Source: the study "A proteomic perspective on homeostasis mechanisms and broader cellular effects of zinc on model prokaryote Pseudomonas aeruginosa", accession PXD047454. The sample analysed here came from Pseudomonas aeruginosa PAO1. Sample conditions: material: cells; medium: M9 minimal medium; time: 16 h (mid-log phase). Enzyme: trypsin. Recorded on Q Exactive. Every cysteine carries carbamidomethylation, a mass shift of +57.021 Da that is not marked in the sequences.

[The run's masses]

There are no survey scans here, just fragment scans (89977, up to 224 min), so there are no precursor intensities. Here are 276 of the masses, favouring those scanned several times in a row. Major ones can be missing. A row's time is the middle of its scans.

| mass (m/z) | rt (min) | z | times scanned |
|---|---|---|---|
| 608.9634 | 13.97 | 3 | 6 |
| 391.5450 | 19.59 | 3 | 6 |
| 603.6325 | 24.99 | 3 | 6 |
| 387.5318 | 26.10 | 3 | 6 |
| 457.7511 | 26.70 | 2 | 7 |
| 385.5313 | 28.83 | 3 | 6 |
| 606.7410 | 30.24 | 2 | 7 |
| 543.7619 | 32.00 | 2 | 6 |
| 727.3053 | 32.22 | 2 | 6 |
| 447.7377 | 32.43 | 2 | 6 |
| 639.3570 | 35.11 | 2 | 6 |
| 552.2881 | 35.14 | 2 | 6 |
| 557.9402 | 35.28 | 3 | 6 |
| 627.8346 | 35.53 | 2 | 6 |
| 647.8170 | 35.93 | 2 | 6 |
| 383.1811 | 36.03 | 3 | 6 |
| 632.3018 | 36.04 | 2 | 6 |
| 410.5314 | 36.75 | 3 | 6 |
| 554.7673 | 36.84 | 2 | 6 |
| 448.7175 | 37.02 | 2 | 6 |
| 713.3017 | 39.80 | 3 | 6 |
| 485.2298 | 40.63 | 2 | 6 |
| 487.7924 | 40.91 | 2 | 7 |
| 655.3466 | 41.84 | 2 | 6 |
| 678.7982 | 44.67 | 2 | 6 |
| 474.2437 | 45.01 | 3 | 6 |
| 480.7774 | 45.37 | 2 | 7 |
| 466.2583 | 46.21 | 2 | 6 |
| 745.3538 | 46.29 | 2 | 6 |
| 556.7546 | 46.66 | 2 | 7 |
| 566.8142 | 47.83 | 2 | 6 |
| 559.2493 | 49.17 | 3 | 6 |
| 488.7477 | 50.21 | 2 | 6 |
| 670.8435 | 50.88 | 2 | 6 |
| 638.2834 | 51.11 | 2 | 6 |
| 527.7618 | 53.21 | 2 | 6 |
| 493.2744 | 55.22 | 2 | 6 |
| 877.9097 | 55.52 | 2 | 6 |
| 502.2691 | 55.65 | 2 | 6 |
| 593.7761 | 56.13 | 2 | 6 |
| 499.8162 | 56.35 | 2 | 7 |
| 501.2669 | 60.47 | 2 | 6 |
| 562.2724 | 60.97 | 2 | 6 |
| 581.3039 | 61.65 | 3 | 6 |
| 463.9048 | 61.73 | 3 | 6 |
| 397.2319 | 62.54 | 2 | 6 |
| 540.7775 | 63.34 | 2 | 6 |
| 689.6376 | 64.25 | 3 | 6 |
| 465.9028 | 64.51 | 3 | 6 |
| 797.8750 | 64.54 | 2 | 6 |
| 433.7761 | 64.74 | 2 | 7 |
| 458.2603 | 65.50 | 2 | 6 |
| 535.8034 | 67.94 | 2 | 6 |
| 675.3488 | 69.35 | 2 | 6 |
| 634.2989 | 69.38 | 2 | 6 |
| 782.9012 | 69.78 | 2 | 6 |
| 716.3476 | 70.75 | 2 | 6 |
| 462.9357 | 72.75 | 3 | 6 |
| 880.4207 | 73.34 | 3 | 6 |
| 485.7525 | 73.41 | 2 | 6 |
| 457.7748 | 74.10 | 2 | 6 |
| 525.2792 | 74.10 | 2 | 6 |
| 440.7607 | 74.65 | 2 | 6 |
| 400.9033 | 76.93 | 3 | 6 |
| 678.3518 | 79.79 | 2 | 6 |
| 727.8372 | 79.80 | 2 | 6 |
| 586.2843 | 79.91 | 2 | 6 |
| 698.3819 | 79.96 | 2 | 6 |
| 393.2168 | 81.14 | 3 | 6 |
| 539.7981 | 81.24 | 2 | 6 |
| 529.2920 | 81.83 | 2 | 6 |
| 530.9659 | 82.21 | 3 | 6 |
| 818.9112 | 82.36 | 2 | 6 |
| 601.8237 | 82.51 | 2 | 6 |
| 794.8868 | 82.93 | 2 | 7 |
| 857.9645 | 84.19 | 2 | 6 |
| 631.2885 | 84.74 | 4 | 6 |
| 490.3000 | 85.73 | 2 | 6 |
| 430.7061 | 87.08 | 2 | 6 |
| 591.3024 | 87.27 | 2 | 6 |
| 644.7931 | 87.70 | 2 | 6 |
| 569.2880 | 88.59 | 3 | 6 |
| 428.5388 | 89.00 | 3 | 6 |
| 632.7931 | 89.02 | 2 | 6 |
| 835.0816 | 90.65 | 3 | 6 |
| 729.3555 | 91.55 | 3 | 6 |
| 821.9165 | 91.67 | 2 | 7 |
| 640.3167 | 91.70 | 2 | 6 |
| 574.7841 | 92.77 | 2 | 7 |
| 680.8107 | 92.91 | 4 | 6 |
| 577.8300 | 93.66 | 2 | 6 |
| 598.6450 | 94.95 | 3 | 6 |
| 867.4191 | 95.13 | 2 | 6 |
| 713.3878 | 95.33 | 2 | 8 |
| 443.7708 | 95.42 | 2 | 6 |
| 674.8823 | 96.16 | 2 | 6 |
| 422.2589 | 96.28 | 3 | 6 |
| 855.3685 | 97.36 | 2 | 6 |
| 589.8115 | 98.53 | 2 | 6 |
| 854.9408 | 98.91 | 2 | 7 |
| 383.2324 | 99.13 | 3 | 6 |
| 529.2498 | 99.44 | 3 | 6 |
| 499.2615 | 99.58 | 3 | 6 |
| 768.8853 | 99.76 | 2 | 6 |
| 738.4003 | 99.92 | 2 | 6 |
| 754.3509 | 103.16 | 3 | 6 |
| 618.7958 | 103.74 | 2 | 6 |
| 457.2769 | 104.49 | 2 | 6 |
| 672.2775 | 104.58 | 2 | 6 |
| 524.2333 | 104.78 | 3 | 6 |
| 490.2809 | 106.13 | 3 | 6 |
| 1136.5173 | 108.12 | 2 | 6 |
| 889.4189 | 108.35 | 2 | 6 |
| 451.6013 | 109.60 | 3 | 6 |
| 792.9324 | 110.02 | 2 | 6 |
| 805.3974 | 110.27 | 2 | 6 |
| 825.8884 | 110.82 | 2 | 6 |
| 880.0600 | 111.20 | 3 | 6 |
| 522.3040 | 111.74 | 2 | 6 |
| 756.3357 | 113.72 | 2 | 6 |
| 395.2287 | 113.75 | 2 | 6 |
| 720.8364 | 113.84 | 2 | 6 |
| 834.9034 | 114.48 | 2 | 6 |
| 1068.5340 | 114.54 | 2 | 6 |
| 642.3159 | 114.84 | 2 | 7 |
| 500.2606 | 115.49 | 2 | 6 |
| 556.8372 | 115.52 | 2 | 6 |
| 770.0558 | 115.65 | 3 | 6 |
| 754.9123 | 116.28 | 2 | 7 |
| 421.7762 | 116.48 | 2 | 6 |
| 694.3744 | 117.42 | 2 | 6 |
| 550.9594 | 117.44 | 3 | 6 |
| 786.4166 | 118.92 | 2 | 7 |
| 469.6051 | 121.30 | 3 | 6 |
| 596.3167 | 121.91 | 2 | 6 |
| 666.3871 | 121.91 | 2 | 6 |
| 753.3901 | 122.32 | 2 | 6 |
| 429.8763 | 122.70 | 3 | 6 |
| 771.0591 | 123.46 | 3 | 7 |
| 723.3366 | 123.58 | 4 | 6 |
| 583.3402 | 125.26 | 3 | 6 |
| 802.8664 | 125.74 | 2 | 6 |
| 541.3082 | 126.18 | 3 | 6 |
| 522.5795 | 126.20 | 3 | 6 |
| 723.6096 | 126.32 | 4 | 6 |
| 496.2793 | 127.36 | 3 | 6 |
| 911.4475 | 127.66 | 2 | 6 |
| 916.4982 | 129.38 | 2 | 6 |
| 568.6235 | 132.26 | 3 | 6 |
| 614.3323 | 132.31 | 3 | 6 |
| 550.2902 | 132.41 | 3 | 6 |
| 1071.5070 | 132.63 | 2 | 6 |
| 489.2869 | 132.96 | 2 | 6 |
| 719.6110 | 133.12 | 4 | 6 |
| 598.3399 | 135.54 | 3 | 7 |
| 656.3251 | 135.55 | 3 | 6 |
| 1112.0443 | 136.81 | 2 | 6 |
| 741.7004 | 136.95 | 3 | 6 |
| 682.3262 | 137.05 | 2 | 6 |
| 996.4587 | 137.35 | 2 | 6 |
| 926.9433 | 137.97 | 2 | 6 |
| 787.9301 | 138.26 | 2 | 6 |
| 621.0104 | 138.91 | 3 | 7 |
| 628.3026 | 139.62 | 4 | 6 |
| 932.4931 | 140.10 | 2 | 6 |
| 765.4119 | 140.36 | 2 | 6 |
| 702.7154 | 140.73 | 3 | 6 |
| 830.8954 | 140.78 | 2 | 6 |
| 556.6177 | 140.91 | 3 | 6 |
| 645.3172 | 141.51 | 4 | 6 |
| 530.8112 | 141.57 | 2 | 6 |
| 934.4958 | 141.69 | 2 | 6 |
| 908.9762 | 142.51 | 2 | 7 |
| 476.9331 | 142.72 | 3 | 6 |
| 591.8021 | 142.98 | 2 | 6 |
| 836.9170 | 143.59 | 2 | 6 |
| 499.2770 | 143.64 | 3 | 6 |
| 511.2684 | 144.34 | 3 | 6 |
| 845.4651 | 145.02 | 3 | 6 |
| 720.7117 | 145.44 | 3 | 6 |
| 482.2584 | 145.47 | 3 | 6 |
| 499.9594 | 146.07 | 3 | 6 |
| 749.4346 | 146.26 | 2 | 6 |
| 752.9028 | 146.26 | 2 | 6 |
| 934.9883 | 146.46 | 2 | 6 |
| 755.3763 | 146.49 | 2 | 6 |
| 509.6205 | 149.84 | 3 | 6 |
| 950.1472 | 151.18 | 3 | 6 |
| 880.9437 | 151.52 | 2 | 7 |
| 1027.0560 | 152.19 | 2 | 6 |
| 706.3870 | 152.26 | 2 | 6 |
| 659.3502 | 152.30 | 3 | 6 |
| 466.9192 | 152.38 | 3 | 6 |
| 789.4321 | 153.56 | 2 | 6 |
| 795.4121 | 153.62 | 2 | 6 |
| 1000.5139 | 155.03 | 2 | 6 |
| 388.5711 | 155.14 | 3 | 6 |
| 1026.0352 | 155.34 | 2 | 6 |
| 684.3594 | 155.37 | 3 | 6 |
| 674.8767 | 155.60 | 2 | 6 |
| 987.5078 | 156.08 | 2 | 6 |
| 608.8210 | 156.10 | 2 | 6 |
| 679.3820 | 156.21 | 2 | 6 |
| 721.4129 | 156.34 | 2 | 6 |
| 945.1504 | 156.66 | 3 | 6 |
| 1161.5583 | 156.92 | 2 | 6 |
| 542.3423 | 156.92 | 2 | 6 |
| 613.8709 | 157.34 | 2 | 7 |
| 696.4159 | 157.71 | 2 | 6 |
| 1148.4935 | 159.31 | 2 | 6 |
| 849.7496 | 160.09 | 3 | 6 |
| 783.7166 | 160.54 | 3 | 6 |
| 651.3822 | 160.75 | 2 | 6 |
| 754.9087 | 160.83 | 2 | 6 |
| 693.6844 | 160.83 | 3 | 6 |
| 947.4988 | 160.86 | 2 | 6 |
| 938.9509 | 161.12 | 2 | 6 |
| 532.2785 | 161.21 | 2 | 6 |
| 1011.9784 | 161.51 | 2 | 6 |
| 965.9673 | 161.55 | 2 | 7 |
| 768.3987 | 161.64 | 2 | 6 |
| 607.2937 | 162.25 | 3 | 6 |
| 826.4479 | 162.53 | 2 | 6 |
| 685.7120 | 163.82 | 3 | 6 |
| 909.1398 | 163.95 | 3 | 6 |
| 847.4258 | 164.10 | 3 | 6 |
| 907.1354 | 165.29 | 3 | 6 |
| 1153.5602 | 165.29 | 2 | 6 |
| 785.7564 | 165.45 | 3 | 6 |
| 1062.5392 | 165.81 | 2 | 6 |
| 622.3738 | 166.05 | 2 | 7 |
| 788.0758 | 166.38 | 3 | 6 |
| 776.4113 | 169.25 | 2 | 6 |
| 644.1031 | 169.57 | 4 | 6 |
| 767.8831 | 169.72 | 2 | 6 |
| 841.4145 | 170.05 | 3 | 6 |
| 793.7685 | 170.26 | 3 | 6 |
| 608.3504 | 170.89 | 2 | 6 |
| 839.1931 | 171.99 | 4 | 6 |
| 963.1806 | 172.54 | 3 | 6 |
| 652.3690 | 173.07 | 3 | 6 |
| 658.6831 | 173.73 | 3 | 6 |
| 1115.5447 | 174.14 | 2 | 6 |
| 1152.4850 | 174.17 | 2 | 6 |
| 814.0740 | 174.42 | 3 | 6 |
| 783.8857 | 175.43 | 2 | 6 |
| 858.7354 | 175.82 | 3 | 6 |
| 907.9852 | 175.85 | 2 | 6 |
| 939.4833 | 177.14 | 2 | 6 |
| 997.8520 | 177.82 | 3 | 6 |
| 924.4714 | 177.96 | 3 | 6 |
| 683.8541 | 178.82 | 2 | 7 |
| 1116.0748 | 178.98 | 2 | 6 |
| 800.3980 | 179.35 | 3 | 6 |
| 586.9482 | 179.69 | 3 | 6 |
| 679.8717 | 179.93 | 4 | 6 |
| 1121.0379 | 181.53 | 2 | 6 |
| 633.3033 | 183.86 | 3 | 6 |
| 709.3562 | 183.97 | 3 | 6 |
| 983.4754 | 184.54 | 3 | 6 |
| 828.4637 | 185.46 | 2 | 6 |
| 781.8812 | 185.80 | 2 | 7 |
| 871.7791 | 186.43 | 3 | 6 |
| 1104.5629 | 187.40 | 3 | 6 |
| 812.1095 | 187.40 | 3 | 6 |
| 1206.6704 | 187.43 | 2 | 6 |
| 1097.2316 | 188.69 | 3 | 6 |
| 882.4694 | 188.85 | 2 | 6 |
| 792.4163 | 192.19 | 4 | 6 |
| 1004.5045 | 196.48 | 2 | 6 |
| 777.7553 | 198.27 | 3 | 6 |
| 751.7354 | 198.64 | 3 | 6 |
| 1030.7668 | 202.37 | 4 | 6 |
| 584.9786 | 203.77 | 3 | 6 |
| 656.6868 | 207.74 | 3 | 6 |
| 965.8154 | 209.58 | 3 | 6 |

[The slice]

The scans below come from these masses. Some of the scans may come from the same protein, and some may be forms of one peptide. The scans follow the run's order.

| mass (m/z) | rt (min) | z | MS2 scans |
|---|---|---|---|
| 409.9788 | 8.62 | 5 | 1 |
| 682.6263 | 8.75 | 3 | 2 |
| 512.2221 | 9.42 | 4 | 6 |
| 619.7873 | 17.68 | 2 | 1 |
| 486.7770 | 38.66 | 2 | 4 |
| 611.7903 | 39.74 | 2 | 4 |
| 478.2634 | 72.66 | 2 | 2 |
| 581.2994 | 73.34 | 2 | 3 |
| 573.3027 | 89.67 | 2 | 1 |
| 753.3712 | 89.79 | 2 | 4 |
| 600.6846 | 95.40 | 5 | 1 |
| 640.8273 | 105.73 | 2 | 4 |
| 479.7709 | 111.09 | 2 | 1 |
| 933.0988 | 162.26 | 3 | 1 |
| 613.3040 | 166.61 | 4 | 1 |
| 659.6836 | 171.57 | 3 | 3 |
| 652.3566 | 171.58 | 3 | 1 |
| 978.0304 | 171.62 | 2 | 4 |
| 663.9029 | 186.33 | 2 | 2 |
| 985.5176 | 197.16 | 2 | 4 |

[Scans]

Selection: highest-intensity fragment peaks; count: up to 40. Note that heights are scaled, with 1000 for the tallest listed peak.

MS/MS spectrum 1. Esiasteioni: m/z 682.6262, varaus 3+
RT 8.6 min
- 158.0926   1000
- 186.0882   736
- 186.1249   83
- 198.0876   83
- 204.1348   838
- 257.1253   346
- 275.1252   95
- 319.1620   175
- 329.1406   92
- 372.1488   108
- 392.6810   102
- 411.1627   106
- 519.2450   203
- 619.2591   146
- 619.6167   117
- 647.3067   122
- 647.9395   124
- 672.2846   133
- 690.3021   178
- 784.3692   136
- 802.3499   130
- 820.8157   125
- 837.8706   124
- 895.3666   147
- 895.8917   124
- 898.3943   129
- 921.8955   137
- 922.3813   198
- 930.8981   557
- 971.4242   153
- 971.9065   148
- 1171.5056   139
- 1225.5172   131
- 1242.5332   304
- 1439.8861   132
Match: NAADASHHASDANHQAEDGK 99%
From: Methyl-accepting chemotaxis protein PctC (pctC, Q9HW93) (or a close relative)
Assigned peaks:
- 158.0926   1000 a2
- 186.0882   736 b2
- 186.1249   83 y2-H2O
- 198.0876   83 ?
- 204.1348   838 y2
- 257.1253   346 b3
- 275.1252   95 internal HH
- 319.1620   175 y3
- 329.1406   92 ?
- 372.1488   108 b4
- 392.6810   102 y7²⁺
- 411.1627   106 internal DASH
- 519.2450   203 y5
- 619.2591   146 ?
- 619.6167   117 ?
- 647.3067   122 y6
- 647.9395   124 ?
- 672.2846   133 ?
- 690.3021   178 y13²⁺
- 784.3692   136 y7
- 802.3499   130 y15²⁺
- 820.8157   125 ?
- 837.8706   124 y16²⁺
- 895.3666   147 y17²⁺
- 895.8917   124 ?
- 898.3943   129 y8
- 921.8955   137 y18-H2O²⁺
- 922.3813   198 y18-NH3²⁺
- 930.8981   557 y18²⁺
- 971.4242   153 ?
- 971.9065   148 ?
- 1171.5056   139 y11
- 1225.5172   131 y12-NH3
- 1242.5332   304 y12
- 1439.8861   132 ?

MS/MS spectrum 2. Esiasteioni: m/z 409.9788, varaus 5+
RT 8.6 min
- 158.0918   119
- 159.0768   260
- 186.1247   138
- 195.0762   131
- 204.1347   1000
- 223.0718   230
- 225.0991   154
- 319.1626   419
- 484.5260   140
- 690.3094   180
The same neutral mass as scan 1, in a different charge state and at about the same time. Recurring here: scan 1's y2, y3 and y13²⁺.
Match: NAADASHHASDANHQAEDGK 60%
From: Methyl-accepting chemotaxis protein PctC (pctC, Q9HW93) (or a close relative), if the peptide is right
Assigned peaks:
- 158.0918   119 a2
- 159.0768   260 internal AS
- 186.1247   138 y2-H2O
- 195.0762   131 ?
- 204.1347   1000 y2
- 223.0718   230 ?
- 225.0991   154 internal SH
- 319.1626   419 y3
- 484.5260   140 ?
- 690.3094   180 y13²⁺

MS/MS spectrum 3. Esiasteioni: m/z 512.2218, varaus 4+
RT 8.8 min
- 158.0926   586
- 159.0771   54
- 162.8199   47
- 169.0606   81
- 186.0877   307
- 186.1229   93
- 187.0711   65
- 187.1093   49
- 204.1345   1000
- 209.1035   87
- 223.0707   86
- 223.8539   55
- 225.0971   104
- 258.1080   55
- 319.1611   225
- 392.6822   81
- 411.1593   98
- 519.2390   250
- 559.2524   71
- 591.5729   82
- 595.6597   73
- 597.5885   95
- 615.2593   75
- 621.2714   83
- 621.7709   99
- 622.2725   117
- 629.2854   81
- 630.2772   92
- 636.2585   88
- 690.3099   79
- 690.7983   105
The same neutral mass as scan 1, at another charge and at about the same time. The peaks in common include scan 1's b2, y2, y3, y5 and y7²⁺.
Match: NAADASHHASDANHQAEDGK 90%
From: Methyl-accepting chemotaxis protein PctC (pctC, Q9HW93) (or a close relative)
Assigned peaks:
- 158.0926   586 a2
- 159.0771   54 internal AS
- 162.8199   47 ?
- 169.0606   81 b2-NH3
- 186.0877   307 b2
- 186.1229   93 y2-H2O
- 187.0711   65 internal AD
- 187.1093   49 y2-NH3
- 204.1345   1000 y2
- 209.1035   87 internal HA
- 223.0707   86 ?
- 223.8539   55 ?
- 225.0971   104 internal SH
- 258.1080   55 internal AAD
- 319.1611   225 y3
- 392.6822   81 y7²⁺
- 411.1593   98 internal DASH
- 519.2390   250 y5
- 559.2524   71 ?
- 591.5729   82 ?
- 595.6597   73 ?
- 597.5885   95 ?
- 615.2593   75 ?
- 621.2714   83 ?
- 621.7709   99 y12²⁺
- 622.2725   117 y12²⁺ isotope
- 629.2854   81 y6-H2O
- 630.2772   92 y6-NH3
- 636.2585   88 ?
- 690.3099   79 ?
- 690.7983   105 ?

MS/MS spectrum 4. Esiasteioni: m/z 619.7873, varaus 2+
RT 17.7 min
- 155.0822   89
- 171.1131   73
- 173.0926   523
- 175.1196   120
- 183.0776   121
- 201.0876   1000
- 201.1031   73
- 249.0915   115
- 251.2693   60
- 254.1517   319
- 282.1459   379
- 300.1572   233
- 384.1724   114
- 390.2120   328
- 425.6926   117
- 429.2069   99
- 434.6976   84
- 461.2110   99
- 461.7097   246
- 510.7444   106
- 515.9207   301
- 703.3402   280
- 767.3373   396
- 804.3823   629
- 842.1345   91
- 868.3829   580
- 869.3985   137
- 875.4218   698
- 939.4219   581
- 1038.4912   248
Match: EAVATM(+15.99)TESQR 99%
From: Methyl-accepting chemotaxis protein PctC (pctC, Q9HW93) (or a close relative)
Assigned peaks:
- 155.0822   89 ?
- 171.1131   73 internal AV
- 173.0926   523 a2
- 175.1196   120 y1
- 183.0776   121 b2-H2O
- 201.0876   1000 b2
- 201.1031   73 ?
- 249.0915   115 internal TM(+15.99)
- 251.2693   60 ?
- 254.1517   319 ?
- 282.1459   379 b3-H2O
- 300.1572   233 b3
- 384.1724   114 y6²⁺
- 390.2120   328 y3
- 425.6926   117 y7-H2O²⁺
- 429.2069   99 ?
- 434.6976   84 y7²⁺
- 461.2110   99 y8-H2O²⁺
- 461.7097   246 ?
- 510.7444   106 y9-H2O²⁺
- 515.9207   301 ?
- 703.3402   280 y6-CH4SO
- 767.3373   396 y6
- 804.3823   629 y7-CH4SO
- 842.1345   91 ?
- 868.3829   580 y7
- 869.3985   137 ?
- 875.4218   698 y8-CH4SO
- 939.4219   581 y8
- 1038.4912   248 y9

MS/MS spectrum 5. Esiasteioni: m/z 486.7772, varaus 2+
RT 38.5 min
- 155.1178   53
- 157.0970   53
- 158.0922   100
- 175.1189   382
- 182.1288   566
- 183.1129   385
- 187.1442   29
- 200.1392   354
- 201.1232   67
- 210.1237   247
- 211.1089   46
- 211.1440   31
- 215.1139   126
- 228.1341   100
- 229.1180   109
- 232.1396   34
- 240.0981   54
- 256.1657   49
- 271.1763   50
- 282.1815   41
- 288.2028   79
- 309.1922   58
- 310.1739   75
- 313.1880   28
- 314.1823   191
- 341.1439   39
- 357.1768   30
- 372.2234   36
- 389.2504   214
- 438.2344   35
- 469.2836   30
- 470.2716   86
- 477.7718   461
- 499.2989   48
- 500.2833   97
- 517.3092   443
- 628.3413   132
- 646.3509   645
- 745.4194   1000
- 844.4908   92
Match: QVVEQTIR 99%
From: Methyl-accepting chemotaxis protein PctC (pctC, Q9HW93) (or a close relative)
Assigned peaks:
- 155.1178   53 ?
- 157.0970   53 ?
- 158.0922   100 y1-NH3
- 175.1189   382 y1
- 182.1288   566 ?
- 183.1129   385 ?
- 187.1442   29 ?
- 200.1392   354 a2
- 201.1232   67 internal VE-CO
- 210.1237   247 b2-H2O
- 211.1089   46 b2-NH3
- 211.1440   31 ?
- 215.1139   126 ?
- 228.1341   100 b2
- 229.1180   109 internal VE
- 232.1396   34 ?
- 240.0981   54 ?
- 256.1657   49 ?
- 271.1763   50 y2-NH3
- 282.1815   41 ?
- 288.2028   79 y2
- 309.1922   58 b3-H2O
- 310.1739   75 b3-NH3
- 313.1880   28 ?
- 314.1823   191 ?
- 341.1439   39 ?
- 357.1768   30 internal VEQ
- 372.2234   36 y3-NH3
- 389.2504   214 y3
- 438.2344   35 b4-H2O
- 469.2836   30 ?
- 470.2716   86 ?
- 477.7718   461 precursor-H2O²⁺
- 499.2989   48 y4-H2O
- 500.2833   97 y4-NH3
- 517.3092   443 y4
- 628.3413   132 y5-H2O
- 646.3509   645 y5
- 745.4194   1000 y6
- 844.4908   92 y7

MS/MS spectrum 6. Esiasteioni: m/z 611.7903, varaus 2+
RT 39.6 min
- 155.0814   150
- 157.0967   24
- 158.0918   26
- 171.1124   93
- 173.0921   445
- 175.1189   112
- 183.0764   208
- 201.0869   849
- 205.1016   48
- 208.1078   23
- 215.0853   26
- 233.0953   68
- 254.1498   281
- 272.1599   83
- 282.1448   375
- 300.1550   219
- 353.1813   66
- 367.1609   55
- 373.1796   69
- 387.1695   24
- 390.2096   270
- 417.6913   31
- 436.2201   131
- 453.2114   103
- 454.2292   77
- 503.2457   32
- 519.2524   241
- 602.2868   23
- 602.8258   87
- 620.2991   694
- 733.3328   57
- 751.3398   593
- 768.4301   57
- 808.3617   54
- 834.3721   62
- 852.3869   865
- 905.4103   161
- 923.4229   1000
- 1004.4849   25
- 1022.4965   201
Compared with scan 4, this peptide measures about 15.99 Da lighter. The peaks in common include that scan's b2, b3, y1 and y3. Shifted by that mass: that scan's y6 to 751.3398, y7 to 852.3869, y8 to 923.4229, y9 to 1022.4965.
Match: EAVATMTESQR 99%
From: Methyl-accepting chemotaxis protein PctC (pctC, Q9HW93) (or a close relative)
Assigned peaks:
- 155.0814   150 ?
- 157.0967   24 ?
- 158.0918   26 y1-NH3
- 171.1124   93 internal AV
- 173.0921   445 a2
- 175.1189   112 y1
- 183.0764   208 b2-H2O
- 201.0869   849 b2
- 205.1016   48 internal TM-CO
- 208.1078   23 ?
- 215.0853   26 internal TM-H2O
- 233.0953   68 internal TM
- 254.1498   281 ?
- 272.1599   83 a3
- 282.1448   375 b3-H2O
- 300.1550   219 b3
- 353.1813   66 b4-H2O
- 367.1609   55 ?
- 373.1796   69 y3-NH3
- 387.1695   24 ?
- 390.2096   270 y3
- 417.6913   31 y7-H2O²⁺
- 436.2201   131 ?
- 453.2114   103 y8-H2O²⁺
- 454.2292   77 b5-H2O
- 503.2457   32 ?
- 519.2524   241 y4
- 602.2868   23 y5-H2O
- 602.8258   87 ?
- 620.2991   694 y5
- 733.3328   57 y6-H2O
- 751.3398   593 y6
- 768.4301   57 ?
- 808.3617   54 ?
- 834.3721   62 y7-H2O
- 852.3869   865 y7
- 905.4103   161 y8-H2O
- 923.4229   1000 y8
- 1004.4849   25 y9-H2O
- 1022.4965   201 y9

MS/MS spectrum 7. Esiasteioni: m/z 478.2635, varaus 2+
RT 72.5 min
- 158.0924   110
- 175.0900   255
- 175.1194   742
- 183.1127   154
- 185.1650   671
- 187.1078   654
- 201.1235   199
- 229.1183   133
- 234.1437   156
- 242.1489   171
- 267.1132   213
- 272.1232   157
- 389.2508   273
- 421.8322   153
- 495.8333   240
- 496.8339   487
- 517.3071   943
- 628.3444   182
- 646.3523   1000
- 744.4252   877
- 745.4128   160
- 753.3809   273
Against scan 5, this peptide measures about 17.03 Da lighter. Shared peaks include scan 5's y1, y3, y4, y5 and y6.
Match: (-17.03)-QVVEQTIR 99%
From: Methyl-accepting chemotaxis protein PctC (pctC, Q9HW93) (or a close relative)
Assigned peaks:
- 158.0924   110 y1-NH3
- 175.0900   255 ?
- 175.1194   742 y1
- 183.1127   154 a2
- 185.1650   671 ?
- 187.1078   654 ?
- 201.1235   199 internal VE-CO
- 229.1183   133 internal VE
- 234.1437   156 ?
- 242.1489   171 ?
- 267.1132   213 ?
- 272.1232   157 ?
- 389.2508   273 y3
- 421.8322   153 ?
- 495.8333   240 ?
- 496.8339   487 ?
- 517.3071   943 y4
- 628.3444   182 y5-H2O
- 646.3523   1000 y5
- 744.4252   877 ?
- 745.4128   160 y6
- 753.3809   273 ?

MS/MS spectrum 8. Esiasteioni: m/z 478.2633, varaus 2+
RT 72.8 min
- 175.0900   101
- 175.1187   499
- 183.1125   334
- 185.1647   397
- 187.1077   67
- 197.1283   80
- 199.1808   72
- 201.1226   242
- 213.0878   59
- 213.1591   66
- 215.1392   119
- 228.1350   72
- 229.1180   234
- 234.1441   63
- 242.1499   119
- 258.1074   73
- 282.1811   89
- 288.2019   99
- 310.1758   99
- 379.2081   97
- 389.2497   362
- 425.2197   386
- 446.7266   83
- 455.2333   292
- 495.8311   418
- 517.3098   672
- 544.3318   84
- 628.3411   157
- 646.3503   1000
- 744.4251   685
Same precursor as scan 7 and at about the same time. Recurring here: scan 7's y1, y3, y4 and y5.
Match: (-17.03)-QVVEQTIR 99%
From: Methyl-accepting chemotaxis protein PctC (pctC, Q9HW93) (or a close relative)
Assigned peaks:
- 175.0900   101 ?
- 175.1187   499 y1
- 183.1125   334 a2
- 185.1647   397 ?
- 187.1077   67 ?
- 197.1283   80 internal TI-H2O
- 199.1808   72 ?
- 201.1226   242 internal VE-CO
- 213.0878   59 ?
- 213.1591   66 ?
- 215.1392   119 internal TI
- 228.1350   72 ?
- 229.1180   234 internal VE
- 234.1441   63 ?
- 242.1499   119 ?
- 258.1074   73 internal EQ
- 282.1811   89 a3
- 288.2019   99 y2
- 310.1758   99 b3
- 379.2081   97 ?
- 389.2497   362 y3
- 425.2197   386 ?
- 446.7266   83 ?
- 455.2333   292 ?
- 495.8311   418 ?
- 517.3098   672 y4
- 544.3318   84 ?
- 628.3411   157 y5-H2O
- 646.3503   1000 y5
- 744.4251   685 ?

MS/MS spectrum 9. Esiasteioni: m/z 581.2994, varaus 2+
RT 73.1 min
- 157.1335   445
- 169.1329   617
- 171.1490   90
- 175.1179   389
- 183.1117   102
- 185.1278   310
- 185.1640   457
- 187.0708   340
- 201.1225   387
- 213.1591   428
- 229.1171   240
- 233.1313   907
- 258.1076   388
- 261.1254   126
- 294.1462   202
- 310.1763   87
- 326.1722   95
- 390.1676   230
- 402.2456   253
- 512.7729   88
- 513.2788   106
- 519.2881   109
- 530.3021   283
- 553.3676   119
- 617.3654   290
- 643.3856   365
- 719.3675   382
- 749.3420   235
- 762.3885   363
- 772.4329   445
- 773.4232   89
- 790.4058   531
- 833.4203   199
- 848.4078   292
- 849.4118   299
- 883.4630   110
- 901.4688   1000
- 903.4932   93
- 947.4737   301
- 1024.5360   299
Match: M(+15.99)IEELQVGAR 99%
From: Methyl-accepting chemotaxis protein PctC (pctC, Q9HW93) (or a close relative)
Assigned peaks:
- 157.1335   445 ?
- 169.1329   617 ?
- 171.1490   90 ?
- 175.1179   389 y1
- 183.1117   102 ?
- 185.1278   310 ?
- 185.1640   457 ?
- 187.0708   340 ?
- 201.1225   387 ?
- 213.1591   428 ?
- 229.1171   240 ?
- 233.1313   907 a2
- 258.1076   388 ?
- 261.1254   126 b2
- 294.1462   202 ?
- 310.1763   87 ?
- 326.1722   95 b3-CH4SO
- 390.1676   230 b3
- 402.2456   253 y4
- 512.7729   88 ?
- 513.2788   106 y5-NH3
- 519.2881   109 ?
- 530.3021   283 y5
- 553.3676   119 ?
- 617.3654   290 ?
- 643.3856   365 y6
- 719.3675   382 ?
- 749.3420   235 ?
- 762.3885   363 ?
- 772.4329   445 y7
- 773.4232   89 ?
- 790.4058   531 ?
- 833.4203   199 ?
- 848.4078   292 ?
- 849.4118   299 ?
- 883.4630   110 y8-H2O
- 901.4688   1000 y8
- 903.4932   93 ?
- 947.4737   301 ?
- 1024.5360   299 ?
Probable co-eluting peptide: VLVVDDSSVAR (2+), giving 213.1591 -> b2, 519.2881 -> y5, 749.3420 -> y7, 848.4078 -> y8, 947.4737 -> y9

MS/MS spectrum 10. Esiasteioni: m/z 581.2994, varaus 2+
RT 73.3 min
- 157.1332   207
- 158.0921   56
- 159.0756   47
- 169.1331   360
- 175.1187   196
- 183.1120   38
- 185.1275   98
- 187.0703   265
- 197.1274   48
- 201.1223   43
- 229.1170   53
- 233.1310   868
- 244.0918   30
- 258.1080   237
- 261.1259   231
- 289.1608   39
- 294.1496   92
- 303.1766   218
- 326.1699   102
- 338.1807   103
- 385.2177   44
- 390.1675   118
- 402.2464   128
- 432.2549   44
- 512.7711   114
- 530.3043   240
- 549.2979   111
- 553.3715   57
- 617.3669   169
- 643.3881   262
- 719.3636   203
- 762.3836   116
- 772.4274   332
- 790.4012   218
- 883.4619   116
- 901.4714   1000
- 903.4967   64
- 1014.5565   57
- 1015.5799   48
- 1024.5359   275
The same precursor as scan 9 and at about the same time. The peaks in common include scan 9's b2, b3, y1, y4, y5, y6, y7 and y8.
Match: M(+15.99)IEELQVGAR 99%
From: Methyl-accepting chemotaxis protein PctC (pctC, Q9HW93) (or a close relative)
Assigned peaks:
- 157.1332   207 ?
- 158.0921   56 y1-NH3
- 159.0756   47 ?
- 169.1331   360 ?
- 175.1187   196 y1
- 183.1120   38 ?
- 185.1275   98 ?
- 187.0703   265 ?
- 197.1274   48 b2-CH4SO
- 201.1223   43 ?
- 229.1170   53 ?
- 233.1310   868 a2
- 244.0918   30 ?
- 258.1080   237 ?
- 261.1259   231 b2
- 289.1608   39 ?
- 294.1496   92 ?
- 303.1766   218 y3
- 326.1699   102 b3-CH4SO
- 338.1807   103 ?
- 385.2177   44 y4-NH3
- 390.1675   118 b3
- 402.2464   128 y4
- 432.2549   44 ?
- 512.7711   114 ?
- 530.3043   240 y5
- 549.2979   111 precursor-CH4SO²⁺
- 553.3715   57 ?
- 617.3669   169 ?
- 643.3881   262 y6
- 719.3636   203 ?
- 762.3836   116 ?
- 772.4274   332 y7
- 790.4012   218 ?
- 883.4619   116 y8-H2O
- 901.4714   1000 y8
- 903.4967   64 ?
- 1014.5565   57 y9
- 1015.5799   48 ?
- 1024.5359   275 ?

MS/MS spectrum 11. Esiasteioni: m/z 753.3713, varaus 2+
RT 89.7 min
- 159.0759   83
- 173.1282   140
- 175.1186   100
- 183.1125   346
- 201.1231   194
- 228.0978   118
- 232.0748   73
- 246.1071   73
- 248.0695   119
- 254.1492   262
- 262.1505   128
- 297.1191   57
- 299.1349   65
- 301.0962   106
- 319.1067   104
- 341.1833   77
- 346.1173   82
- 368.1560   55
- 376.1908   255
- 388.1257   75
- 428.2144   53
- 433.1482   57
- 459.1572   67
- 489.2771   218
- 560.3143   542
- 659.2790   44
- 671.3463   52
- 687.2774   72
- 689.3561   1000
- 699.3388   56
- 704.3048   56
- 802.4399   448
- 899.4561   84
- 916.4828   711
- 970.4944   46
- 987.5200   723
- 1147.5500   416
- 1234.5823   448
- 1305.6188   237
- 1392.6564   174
Match: ISASCANIEALNSR 99%
From: Methyl-accepting chemotaxis protein PctC (pctC, Q9HW93) (or a close relative)
Assigned peaks:
- 159.0759   83 internal SA
- 173.1282   140 a2
- 175.1186   100 y1
- 183.1125   346 b2-H2O
- 201.1231   194 b2
- 228.0978   118 internal SAS-H2O
- 232.0748   73 internal CA
- 246.1071   73 internal SAS
- 248.0695   119 internal SC
- 254.1492   262 b3-H2O
- 262.1505   128 y2
- 297.1191   57 ?
- 299.1349   65 ?
- 301.0962   106 internal ASC-H2O
- 319.1067   104 internal ASC
- 341.1833   77 b4-H2O
- 346.1173   82 internal CAN
- 368.1560   55 ?
- 376.1908   255 y3
- 388.1257   75 ?
- 428.2144   53 internal ANIE
- 433.1482   57 internal SCAN
- 459.1572   67 ?
- 489.2771   218 y4
- 560.3143   542 y5
- 659.2790   44 ?
- 671.3463   52 y6-H2O
- 687.2774   72 b7-NH3
- 689.3561   1000 y6
- 699.3388   56 ?
- 704.3048   56 b7
- 802.4399   448 y7
- 899.4561   84 y8-NH3
- 916.4828   711 y8
- 970.4944   46 y9-NH3
- 987.5200   723 y9
- 1147.5500   416 y10
- 1234.5823   448 y11
- 1305.6188   237 y12
- 1392.6564   174 y13

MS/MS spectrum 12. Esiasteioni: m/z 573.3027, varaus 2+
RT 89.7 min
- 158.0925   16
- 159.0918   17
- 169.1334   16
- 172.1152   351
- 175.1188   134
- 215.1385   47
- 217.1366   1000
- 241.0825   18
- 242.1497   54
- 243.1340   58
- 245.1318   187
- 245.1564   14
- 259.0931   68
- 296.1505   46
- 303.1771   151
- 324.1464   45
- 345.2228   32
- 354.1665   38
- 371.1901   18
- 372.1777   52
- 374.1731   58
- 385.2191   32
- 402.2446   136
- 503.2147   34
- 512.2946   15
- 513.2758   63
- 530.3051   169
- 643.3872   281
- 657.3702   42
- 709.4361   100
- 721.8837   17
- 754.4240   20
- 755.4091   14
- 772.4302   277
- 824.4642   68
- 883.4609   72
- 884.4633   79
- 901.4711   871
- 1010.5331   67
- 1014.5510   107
Compared with scan 9, this peptide measures about 15.99 Da lighter. The peaks in common include scan 9's y1, y4, y5, y6, y7 and y8. Moved by the same mass: that scan's b2 to 245.1318, b3 to 374.1731.
Match: MIEELQVGAR 99%
From: Methyl-accepting chemotaxis protein PctC (pctC, Q9HW93) (or a close relative)
Assigned peaks:
- 158.0925   16 y1-NH3
- 159.0918   17 ?
- 169.1334   16 ?
- 172.1152   351 ?
- 175.1188   134 y1
- 215.1385   47 internal IE-CO
- 217.1366   1000 a2
- 241.0825   18 internal EE-H2O
- 242.1497   54 internal LQ
- 243.1340   58 internal IE
- 245.1318   187 b2
- 245.1564   14 ?
- 259.0931   68 internal EE
- 296.1505   46 ?
- 303.1771   151 y3
- 324.1464   45 ?
- 345.2228   32 ?
- 354.1665   38 internal IEE-H2O
- 371.1901   18 internal ELQ
- 372.1777   52 internal IEE
- 374.1731   58 b3
- 385.2191   32 y4-NH3
- 402.2446   136 y4
- 503.2147   34 b4
- 512.2946   15 ?
- 513.2758   63 y5-NH3
- 530.3051   169 y5
- 643.3872   281 y6
- 657.3702   42 ?
- 709.4361   100 ?
- 721.8837   17 ?
- 754.4240   20 y7-H2O
- 755.4091   14 y7-NH3
- 772.4302   277 y7
- 824.4642   68 ?
- 883.4609   72 y8-H2O
- 884.4633   79 y8-H2O isotope
- 901.4711   871 y8
- 1010.5331   67 ?
- 1014.5510   107 y9

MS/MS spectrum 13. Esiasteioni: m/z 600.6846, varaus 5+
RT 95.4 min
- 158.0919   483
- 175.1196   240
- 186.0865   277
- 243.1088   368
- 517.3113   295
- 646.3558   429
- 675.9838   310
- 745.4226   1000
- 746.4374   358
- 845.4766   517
Relative to scan 5, the neutral mass is about 2026.85 Da heavier. Shared peaks include that scan's y1, y4, y5 and y6.
Match: NAADASHHASDANHQAEDGKQVVEQTIR 60%
From: Methyl-accepting chemotaxis protein PctC (pctC, Q9HW93) (or a close relative), if the peptide is right
Assigned peaks:
- 158.0919   483 a2
- 175.1196   240 y1
- 186.0865   277 b2
- 243.1088   368 ?
- 517.3113   295 y4
- 646.3558   429 y5
- 675.9838   310 ?
- 745.4226   1000 y6
- 746.4374   358 ?
- 845.4766   517 ?

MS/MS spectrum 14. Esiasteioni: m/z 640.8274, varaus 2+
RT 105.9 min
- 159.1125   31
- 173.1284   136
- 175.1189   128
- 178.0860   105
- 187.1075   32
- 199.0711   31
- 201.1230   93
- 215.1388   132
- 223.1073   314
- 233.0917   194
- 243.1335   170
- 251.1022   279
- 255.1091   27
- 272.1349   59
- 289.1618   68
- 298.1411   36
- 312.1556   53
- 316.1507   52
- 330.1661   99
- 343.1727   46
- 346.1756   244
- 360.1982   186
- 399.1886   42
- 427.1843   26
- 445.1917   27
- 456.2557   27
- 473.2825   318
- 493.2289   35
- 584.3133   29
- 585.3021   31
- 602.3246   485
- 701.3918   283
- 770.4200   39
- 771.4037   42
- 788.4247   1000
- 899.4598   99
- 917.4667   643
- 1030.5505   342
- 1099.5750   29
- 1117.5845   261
Match: YSLESVEIANR 99%
From: Methyl-accepting chemotaxis protein PctC (pctC, Q9HW93) (or a close relative)
Assigned peaks:
- 159.1125   31 internal SV-CO
- 173.1284   136 internal SL-CO
- 175.1189   128 y1
- 178.0860   105 ?
- 187.1075   32 internal SV
- 199.0711   31 ?
- 201.1230   93 internal SL
- 215.1388   132 internal LE-CO
- 223.1073   314 a2
- 233.0917   194 b2-H2O
- 243.1335   170 internal LE
- 251.1022   279 b2
- 255.1091   27 ?
- 272.1349   59 y2-NH3
- 289.1618   68 y2
- 298.1411   36 internal ESV-H2O
- 312.1556   53 internal SLE-H2O
- 316.1507   52 internal ESV
- 330.1661   99 internal SLE
- 343.1727   46 y3-NH3
- 346.1756   244 b3-H2O
- 360.1982   186 y3
- 399.1886   42 ?
- 427.1843   26 ?
- 445.1917   27 internal ESVE
- 456.2557   27 y4-NH3
- 473.2825   318 y4
- 493.2289   35 b4
- 584.3133   29 y5-H2O
- 585.3021   31 y5-NH3
- 602.3246   485 y5
- 701.3918   283 y6
- 770.4200   39 y7-H2O
- 771.4037   42 y7-NH3
- 788.4247   1000 y7
- 899.4598   99 y8-H2O
- 917.4667   643 y8
- 1030.5505   342 y9
- 1099.5750   29 y10-H2O
- 1117.5845   261 y10

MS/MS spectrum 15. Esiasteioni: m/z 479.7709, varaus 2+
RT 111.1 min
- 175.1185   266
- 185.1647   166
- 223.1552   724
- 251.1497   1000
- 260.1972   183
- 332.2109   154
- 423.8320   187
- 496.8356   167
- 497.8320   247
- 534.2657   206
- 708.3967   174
Match: HLVDSFKI 90%
From: Methyl-accepting chemotaxis protein PctC (pctC, Q9HW93)
Assigned peaks:
- 175.1185   266 ?
- 185.1647   166 ?
- 223.1552   724 a2
- 251.1497   1000 b2
- 260.1972   183 y2
- 332.2109   154 b3-H2O
- 423.8320   187 ?
- 496.8356   167 ?
- 497.8320   247 ?
- 534.2657   206 b5-H2O
- 708.3967   174 y6

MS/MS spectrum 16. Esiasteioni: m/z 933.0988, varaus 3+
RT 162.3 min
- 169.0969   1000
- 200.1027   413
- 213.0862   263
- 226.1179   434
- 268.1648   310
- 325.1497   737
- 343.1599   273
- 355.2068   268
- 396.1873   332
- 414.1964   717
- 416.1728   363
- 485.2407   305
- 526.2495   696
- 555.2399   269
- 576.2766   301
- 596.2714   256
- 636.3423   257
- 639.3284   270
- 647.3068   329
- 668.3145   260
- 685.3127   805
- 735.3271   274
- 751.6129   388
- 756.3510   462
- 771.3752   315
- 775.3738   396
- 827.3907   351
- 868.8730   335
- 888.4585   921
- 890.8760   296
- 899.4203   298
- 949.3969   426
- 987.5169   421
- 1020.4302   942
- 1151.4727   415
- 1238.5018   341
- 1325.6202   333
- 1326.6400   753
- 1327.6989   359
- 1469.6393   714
Match: (-17.03)-QLHDVAQLVVNASNSSMANSDEQSNR 90%
From: Methyl-accepting chemotaxis protein PctC (pctC, Q9HW93) (or a close relative)
Assigned peaks:
- 169.0969   1000 ?
- 200.1027   413 ?
- 213.0862   263 ?
- 226.1179   434 ?
- 268.1648   310 ?
- 325.1497   737 ?
- 343.1599   273 ?
- 355.2068   268 ?
- 396.1873   332 ?
- 414.1964   717 internal DVAQ
- 416.1728   363 ?
- 485.2407   305 ?
- 526.2495   696 ?
- 555.2399   269 ?
- 576.2766   301 b5
- 596.2714   256 ?
- 636.3423   257 b12²⁺
- 639.3284   270 ?
- 647.3068   329 b6
- 668.3145   260 ?
- 685.3127   805 ?
- 735.3271   274 ?
- 751.6129   388 ?
- 756.3510   462 ?
- 771.3752   315 ?
- 775.3738   396 b7
- 827.3907   351 ?
- 868.8730   335 ?
- 888.4585   921 b8
- 890.8760   296 ?
- 899.4203   298 ?
- 949.3969   426 y8
- 987.5169   421 b9
- 1020.4302   942 y9
- 1151.4727   415 y10
- 1238.5018   341 y11
- 1325.6202   333 ?
- 1326.6400   753 ?
- 1327.6989   359 ?
- 1469.6393   714 ?

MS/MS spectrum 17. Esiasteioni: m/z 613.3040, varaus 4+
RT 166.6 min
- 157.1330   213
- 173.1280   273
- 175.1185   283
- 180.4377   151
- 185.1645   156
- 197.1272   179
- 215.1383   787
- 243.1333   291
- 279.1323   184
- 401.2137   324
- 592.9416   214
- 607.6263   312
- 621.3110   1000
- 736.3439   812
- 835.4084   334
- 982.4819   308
Match: no confident match

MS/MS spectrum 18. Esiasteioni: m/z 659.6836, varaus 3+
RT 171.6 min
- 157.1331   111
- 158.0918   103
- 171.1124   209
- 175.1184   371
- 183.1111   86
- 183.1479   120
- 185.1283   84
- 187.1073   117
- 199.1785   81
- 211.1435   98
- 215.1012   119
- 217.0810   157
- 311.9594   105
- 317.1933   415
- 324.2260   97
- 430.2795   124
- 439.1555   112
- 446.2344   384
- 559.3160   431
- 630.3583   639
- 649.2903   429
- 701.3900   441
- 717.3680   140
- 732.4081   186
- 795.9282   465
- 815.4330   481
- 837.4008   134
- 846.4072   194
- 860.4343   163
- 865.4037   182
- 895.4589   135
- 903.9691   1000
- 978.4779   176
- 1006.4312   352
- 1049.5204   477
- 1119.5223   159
Match: GISEQTNLLALNAAIEAAR, carrying a sodium ion in place of a proton (+21.982 Da) at an undetermined site 90%
From: Methyl-accepting chemotaxis protein PctC (pctC, Q9HW93) (or a close relative)
Assigned peaks:
- 157.1331   111 internal LA-CO
- 158.0918   103 y1-NH3
- 171.1124   209 b2
- 175.1184   371 y1
- 183.1111   86 ?
- 183.1479   120 ?
- 185.1283   84 internal LA
- 187.1073   117 ?
- 199.1785   81 ?
- 211.1435   98 ?
- 215.1012   119 ?
- 217.0810   157 ?
- 311.9594   105 ?
- 317.1933   415 y3
- 324.2260   97 ?
- 430.2795   124 ?
- 439.1555   112 ?
- 446.2344   384 y4
- 559.3160   431 y5
- 630.3583   639 y6
- 649.2903   429 ?
- 701.3900   441 y7
- 717.3680   140 ?
- 732.4081   186 ?
- 795.9282   465 ?
- 815.4330   481 y8
- 837.4008   134 a8
- 846.4072   194 ?
- 860.4343   163 ?
- 865.4037   182 b8
- 895.4589   135 y17-NH3²⁺
- 903.9691   1000 y17²⁺
- 978.4779   176 b9
- 1006.4312   352 ?
- 1049.5204   477 b10
- 1119.5223   159 ?

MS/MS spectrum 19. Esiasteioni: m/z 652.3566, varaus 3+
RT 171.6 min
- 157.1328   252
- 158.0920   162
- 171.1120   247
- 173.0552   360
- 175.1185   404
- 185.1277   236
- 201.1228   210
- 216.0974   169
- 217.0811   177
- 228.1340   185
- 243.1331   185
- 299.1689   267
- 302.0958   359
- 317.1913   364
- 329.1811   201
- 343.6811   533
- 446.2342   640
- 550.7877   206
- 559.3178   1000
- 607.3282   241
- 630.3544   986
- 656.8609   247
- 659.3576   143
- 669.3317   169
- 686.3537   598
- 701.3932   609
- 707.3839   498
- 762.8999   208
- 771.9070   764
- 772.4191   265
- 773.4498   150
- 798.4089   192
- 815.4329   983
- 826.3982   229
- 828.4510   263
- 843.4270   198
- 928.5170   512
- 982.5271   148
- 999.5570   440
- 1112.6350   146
Against scan 18, this peptide measures about 21.98 Da lighter. Recurring here: scan 18's b2, y1, y3, y4, y5, y6, y7 and y8.
Match: GISEQTNLLALNAAIEAAR 98%
From: Methyl-accepting chemotaxis protein PctC (pctC, Q9HW93) (or a close relative)
Assigned peaks:
- 157.1328   252 internal LA-CO
- 158.0920   162 y1-NH3
- 171.1120   247 b2
- 173.0552   360 ?
- 175.1185   404 y1
- 185.1277   236 internal LA
- 201.1228   210 internal IS
- 216.0974   169 internal TN
- 217.0811   177 internal SE
- 228.1340   185 internal NL
- 243.1331   185 internal IE
- 299.1689   267 internal ALN
- 302.0958   359 ?
- 317.1913   364 y3
- 329.1811   201 internal TNL
- 343.6811   533 ?
- 446.2342   640 y4
- 550.7877   206 ?
- 559.3178   1000 y5
- 607.3282   241 ?
- 630.3544   986 y6
- 656.8609   247 ?
- 659.3576   143 ?
- 669.3317   169 ?
- 686.3537   598 ?
- 701.3932   609 y7
- 707.3839   498 ?
- 762.8999   208 ?
- 771.9070   764 ?
- 772.4191   265 ?
- 773.4498   150 ?
- 798.4089   192 y8-NH3
- 815.4329   983 y8
- 826.3982   229 b8-NH3
- 828.4510   263 ?
- 843.4270   198 ?
- 928.5170   512 y9
- 982.5271   148 y10-NH3
- 999.5570   440 y10
- 1112.6350   146 y11

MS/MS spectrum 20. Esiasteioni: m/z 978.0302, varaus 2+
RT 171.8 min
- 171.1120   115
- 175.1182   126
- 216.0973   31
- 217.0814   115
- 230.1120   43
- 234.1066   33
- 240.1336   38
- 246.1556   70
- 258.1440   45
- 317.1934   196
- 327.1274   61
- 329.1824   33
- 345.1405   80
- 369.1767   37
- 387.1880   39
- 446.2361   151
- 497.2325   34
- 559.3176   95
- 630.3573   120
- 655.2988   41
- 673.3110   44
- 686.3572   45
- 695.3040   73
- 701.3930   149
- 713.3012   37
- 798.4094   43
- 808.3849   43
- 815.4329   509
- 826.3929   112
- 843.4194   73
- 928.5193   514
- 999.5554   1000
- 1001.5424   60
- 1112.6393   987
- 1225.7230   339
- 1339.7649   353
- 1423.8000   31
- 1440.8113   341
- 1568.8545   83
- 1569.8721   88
Same neutral mass as scan 19, in a different charge state and at about the same time. Shared peaks include scan 19's y4, y5, y6, y7, y8, y9, y10 and y11.
Match: GISEQTNLLALNAAIEAAR 99%
From: Methyl-accepting chemotaxis protein PctC (pctC, Q9HW93) (or a close relative)
Assigned peaks:
- 171.1120   115 b2
- 175.1182   126 y1
- 216.0973   31 internal TN
- 217.0814   115 internal SE
- 230.1120   43 internal QT
- 234.1066   33 ?
- 240.1336   38 b3-H2O
- 246.1556   70 y2
- 258.1440   45 b3
- 317.1934   196 y3
- 327.1274   61 internal SEQ-H2O
- 329.1824   33 internal TNL
- 345.1405   80 internal SEQ
- 369.1767   37 b4-H2O
- 387.1880   39 b4
- 446.2361   151 y4
- 497.2325   34 b5-H2O
- 559.3176   95 y5
- 630.3573   120 y6
- 655.2988   41 ?
- 673.3110   44 ?
- 686.3572   45 ?
- 695.3040   73 ?
- 701.3930   149 y7
- 713.3012   37 b7-NH3
- 798.4094   43 y8-NH3
- 808.3849   43 ?
- 815.4329   509 y8
- 826.3929   112 b8-NH3
- 843.4194   73 b8
- 928.5193   514 y9
- 999.5554   1000 y10
- 1001.5424   60 ?
- 1112.6393   987 y11
- 1225.7230   339 y12
- 1339.7649   353 y13
- 1423.8000   31 ?
- 1440.8113   341 y14
- 1568.8545   83 ?
- 1569.8721   88 ?

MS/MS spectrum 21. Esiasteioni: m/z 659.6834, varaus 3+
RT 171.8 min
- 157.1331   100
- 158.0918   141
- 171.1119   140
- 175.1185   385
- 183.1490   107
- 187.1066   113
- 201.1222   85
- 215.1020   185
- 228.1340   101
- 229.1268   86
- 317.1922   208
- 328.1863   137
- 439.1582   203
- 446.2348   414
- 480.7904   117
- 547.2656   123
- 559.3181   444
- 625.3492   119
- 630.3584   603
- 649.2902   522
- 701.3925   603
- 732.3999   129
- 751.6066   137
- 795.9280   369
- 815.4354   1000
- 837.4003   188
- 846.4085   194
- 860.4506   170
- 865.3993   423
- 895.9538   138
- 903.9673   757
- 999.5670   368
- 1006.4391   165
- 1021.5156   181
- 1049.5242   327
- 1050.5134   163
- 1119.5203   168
Same precursor as scan 18 and at about the same time. Shared peaks include that scan's y1, y3, y4, y5, y6, y7, y8 and y17²⁺.
Match: GISEQTNLLALNAAIEAAR with a sodium ion in place of a proton (+21.982 Da) (unlocalised) 90%
From: Methyl-accepting chemotaxis protein PctC (pctC, Q9HW93) (or a close relative)
Assigned peaks:
- 157.1331   100 ?
- 158.0918   141 y1-NH3
- 171.1119   140 b2
- 175.1185   385 y1
- 183.1490   107 ?
- 187.1066   113 ?
- 201.1222   85 internal IS
- 215.1020   185 ?
- 228.1340   101 internal NL
- 229.1268   86 y2-NH3
- 317.1922   208 y3
- 328.1863   137 ?
- 439.1582   203 ?
- 446.2348   414 y4
- 480.7904   117 ?
- 547.2656   123 ?
- 559.3181   444 y5
- 625.3492   119 ?
- 630.3584   603 y6
- 649.2902   522 ?
- 701.3925   603 y7
- 732.3999   129 ?
- 751.6066   137 ?
- 795.9280   369 ?
- 815.4354   1000 y8
- 837.4003   188 a8
- 846.4085   194 ?
- 860.4506   170 y16²⁺
- 865.3993   423 b8
- 895.9538   138 ?
- 903.9673   757 y17²⁺
- 999.5670   368 ?
- 1006.4391   165 ?
- 1021.5156   181 ?
- 1049.5242   327 b10
- 1050.5134   163 ?
- 1119.5203   168 ?

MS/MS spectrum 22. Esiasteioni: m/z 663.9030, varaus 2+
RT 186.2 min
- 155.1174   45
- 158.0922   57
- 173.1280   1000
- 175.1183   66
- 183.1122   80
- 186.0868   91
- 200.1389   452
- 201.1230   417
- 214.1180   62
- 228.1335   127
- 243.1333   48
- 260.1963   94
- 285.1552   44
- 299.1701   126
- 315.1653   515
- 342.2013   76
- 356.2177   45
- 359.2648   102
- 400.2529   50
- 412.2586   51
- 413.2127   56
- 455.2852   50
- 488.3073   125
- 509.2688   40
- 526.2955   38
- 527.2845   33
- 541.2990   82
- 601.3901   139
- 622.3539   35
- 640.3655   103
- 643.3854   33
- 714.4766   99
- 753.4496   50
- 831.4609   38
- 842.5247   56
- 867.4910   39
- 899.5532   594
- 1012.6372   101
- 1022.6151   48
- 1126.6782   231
Match: TVNIGQILEVIK 99%
From: Methyl-accepting chemotaxis protein PctC (pctC, Q9HW93) (or a close relative)
Assigned peaks:
- 155.1174   45 ?
- 158.0922   57 internal GQ-CO
- 173.1280   1000 a2
- 175.1183   66 ?
- 183.1122   80 b2-H2O
- 186.0868   91 internal GQ
- 200.1389   452 internal NI-CO
- 201.1230   417 b2
- 214.1180   62 internal VN
- 228.1335   127 internal NI
- 243.1333   48 internal LE
- 260.1963   94 y2
- 285.1552   44 internal NIG
- 299.1701   126 internal IGQ
- 315.1653   515 b3
- 342.2013   76 internal LEV
- 356.2177   45 internal ILE
- 359.2648   102 y3
- 400.2529   50 ?
- 412.2586   51 ?
- 413.2127   56 internal NIGQ
- 455.2852   50 internal ILEV
- 488.3073   125 y4
- 509.2688   40 ?
- 526.2955   38 ?
- 527.2845   33 ?
- 541.2990   82 ?
- 601.3901   139 y5
- 622.3539   35 ?
- 640.3655   103 ?
- 643.3854   33 ?
- 714.4766   99 y6
- 753.4496   50 ?
- 831.4609   38 ?
- 842.5247   56 y7
- 867.4910   39 ?
- 899.5532   594 y8
- 1012.6372   101 y9
- 1022.6151   48 ?
- 1126.6782   231 y10

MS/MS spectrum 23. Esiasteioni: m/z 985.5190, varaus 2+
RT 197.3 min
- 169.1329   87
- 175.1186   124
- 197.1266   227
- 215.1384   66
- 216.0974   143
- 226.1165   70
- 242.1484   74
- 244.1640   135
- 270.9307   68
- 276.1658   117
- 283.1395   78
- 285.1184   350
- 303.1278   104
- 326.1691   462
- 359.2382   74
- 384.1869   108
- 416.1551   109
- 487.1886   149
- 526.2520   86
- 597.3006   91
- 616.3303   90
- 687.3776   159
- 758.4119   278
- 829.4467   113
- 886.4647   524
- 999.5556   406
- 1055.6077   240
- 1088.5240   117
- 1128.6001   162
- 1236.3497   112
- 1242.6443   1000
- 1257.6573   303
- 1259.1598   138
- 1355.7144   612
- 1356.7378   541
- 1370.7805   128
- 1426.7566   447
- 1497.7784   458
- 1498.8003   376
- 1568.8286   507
Match: TNSVAAAINELGAAAQEIAR 99%
From: Methyl-accepting chemotaxis protein PctC (pctC, Q9HW93) (or a close relative)
Assigned peaks:
- 169.1329   87 ?
- 175.1186   124 y1
- 197.1266   227 ?
- 215.1384   66 ?
- 216.0974   143 b2
- 226.1165   70 ?
- 242.1484   74 internal VAA
- 244.1640   135 ?
- 270.9307   68 ?
- 276.1658   117 ?
- 283.1395   78 ?
- 285.1184   350 b3-H2O
- 303.1278   104 b3
- 326.1691   462 ?
- 359.2382   74 y3
- 384.1869   108 b4-H2O
- 416.1551   109 ?
- 487.1886   149 ?
- 526.2520   86 b6-H2O
- 597.3006   91 b7-H2O
- 616.3303   90 y5
- 687.3776   159 y6
- 758.4119   278 y7
- 829.4467   113 y8
- 886.4647   524 y9
- 999.5556   406 y10
- 1055.6077   240 ?
- 1088.5240   117 ?
- 1128.6001   162 y11
- 1236.3497   112 ?
- 1242.6443   1000 y12
- 1257.6573   303 ?
- 1259.1598   138 ?
- 1355.7144   612 y13
- 1356.7378   541 ?
- 1370.7805   128 ?
- 1426.7566   447 y14
- 1497.7784   458 y15
- 1498.8003   376 ?
- 1568.8286   507 y16
Probable co-eluting peptide: DWNALISDPEVLLIDTR (2+), giving 276.1658 -> y2, 416.1551 -> b3, 487.1886 -> b4, 1055.6077 -> y9, 1257.6573 -> y11

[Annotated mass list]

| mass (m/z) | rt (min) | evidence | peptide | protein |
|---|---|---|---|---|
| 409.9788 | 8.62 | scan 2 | NAADASHHASDANHQAEDGK (uncertain) | pctC (or a close relative), if the peptide is right |
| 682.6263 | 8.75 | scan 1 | NAADASHHASDANHQAEDGK | pctC (or a close relative) |
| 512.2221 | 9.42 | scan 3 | NAADASHHASDANHQAEDGK | pctC (or a close relative) |
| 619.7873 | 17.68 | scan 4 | EAVATM(+15.99)TESQR | pctC (or a close relative) |
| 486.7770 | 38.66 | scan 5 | QVVEQTIR | pctC (or a close relative) |
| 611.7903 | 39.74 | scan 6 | EAVATMTESQR | pctC (or a close relative) |
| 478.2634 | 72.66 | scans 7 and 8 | (-17.03)-QVVEQTIR | pctC (or a close relative) |
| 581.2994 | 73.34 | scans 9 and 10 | M(+15.99)IEELQVGAR | pctC (or a close relative) |
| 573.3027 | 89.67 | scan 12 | MIEELQVGAR | pctC (or a close relative) |
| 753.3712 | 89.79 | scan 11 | ISASCANIEALNSR | pctC (or a close relative) |
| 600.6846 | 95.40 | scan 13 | NAADASHHASDANHQAEDGKQVVEQTIR (uncertain) | pctC (or a close relative), if the peptide is right |
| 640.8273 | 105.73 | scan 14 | YSLESVEIANR | pctC (or a close relative) |
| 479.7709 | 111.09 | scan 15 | HLVDSFKI | pctC |
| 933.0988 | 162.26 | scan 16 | (-17.03)-QLHDVAQLVVNASNSSMANSDEQSNR | pctC (or a close relative) |
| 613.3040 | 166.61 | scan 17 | no label | - |
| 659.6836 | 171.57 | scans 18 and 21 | GISEQTNLLALNAAIEAAR with a sodium ion in place of a proton (+21.982 Da) (unlocalised) | pctC (or a close relative) |
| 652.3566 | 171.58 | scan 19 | GISEQTNLLALNAAIEAAR | pctC (or a close relative) |
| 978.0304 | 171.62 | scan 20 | GISEQTNLLALNAAIEAAR | pctC (or a close relative) |
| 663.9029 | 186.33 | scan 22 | TVNIGQILEVIK | pctC (or a close relative) |
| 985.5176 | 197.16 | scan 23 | TNSVAAAINELGAAAQEIAR | pctC (or a close relative) |

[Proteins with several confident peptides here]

- Scans 1, 3, 4, 5, 6, 7, 8, 9, 10, 11, 12, 14, 15, 16, 18, 19, 20, 21, 22 and 23: 11 peptides of Methyl-accepting chemotaxis protein PctC (pctC, Q9HW93). These scans cover residues 363-436, 445-489, 521-552 and 625-632 of its 632 residues. 10 of the peptides could also come from a close relative. Scans 2 and 13 may belong here too.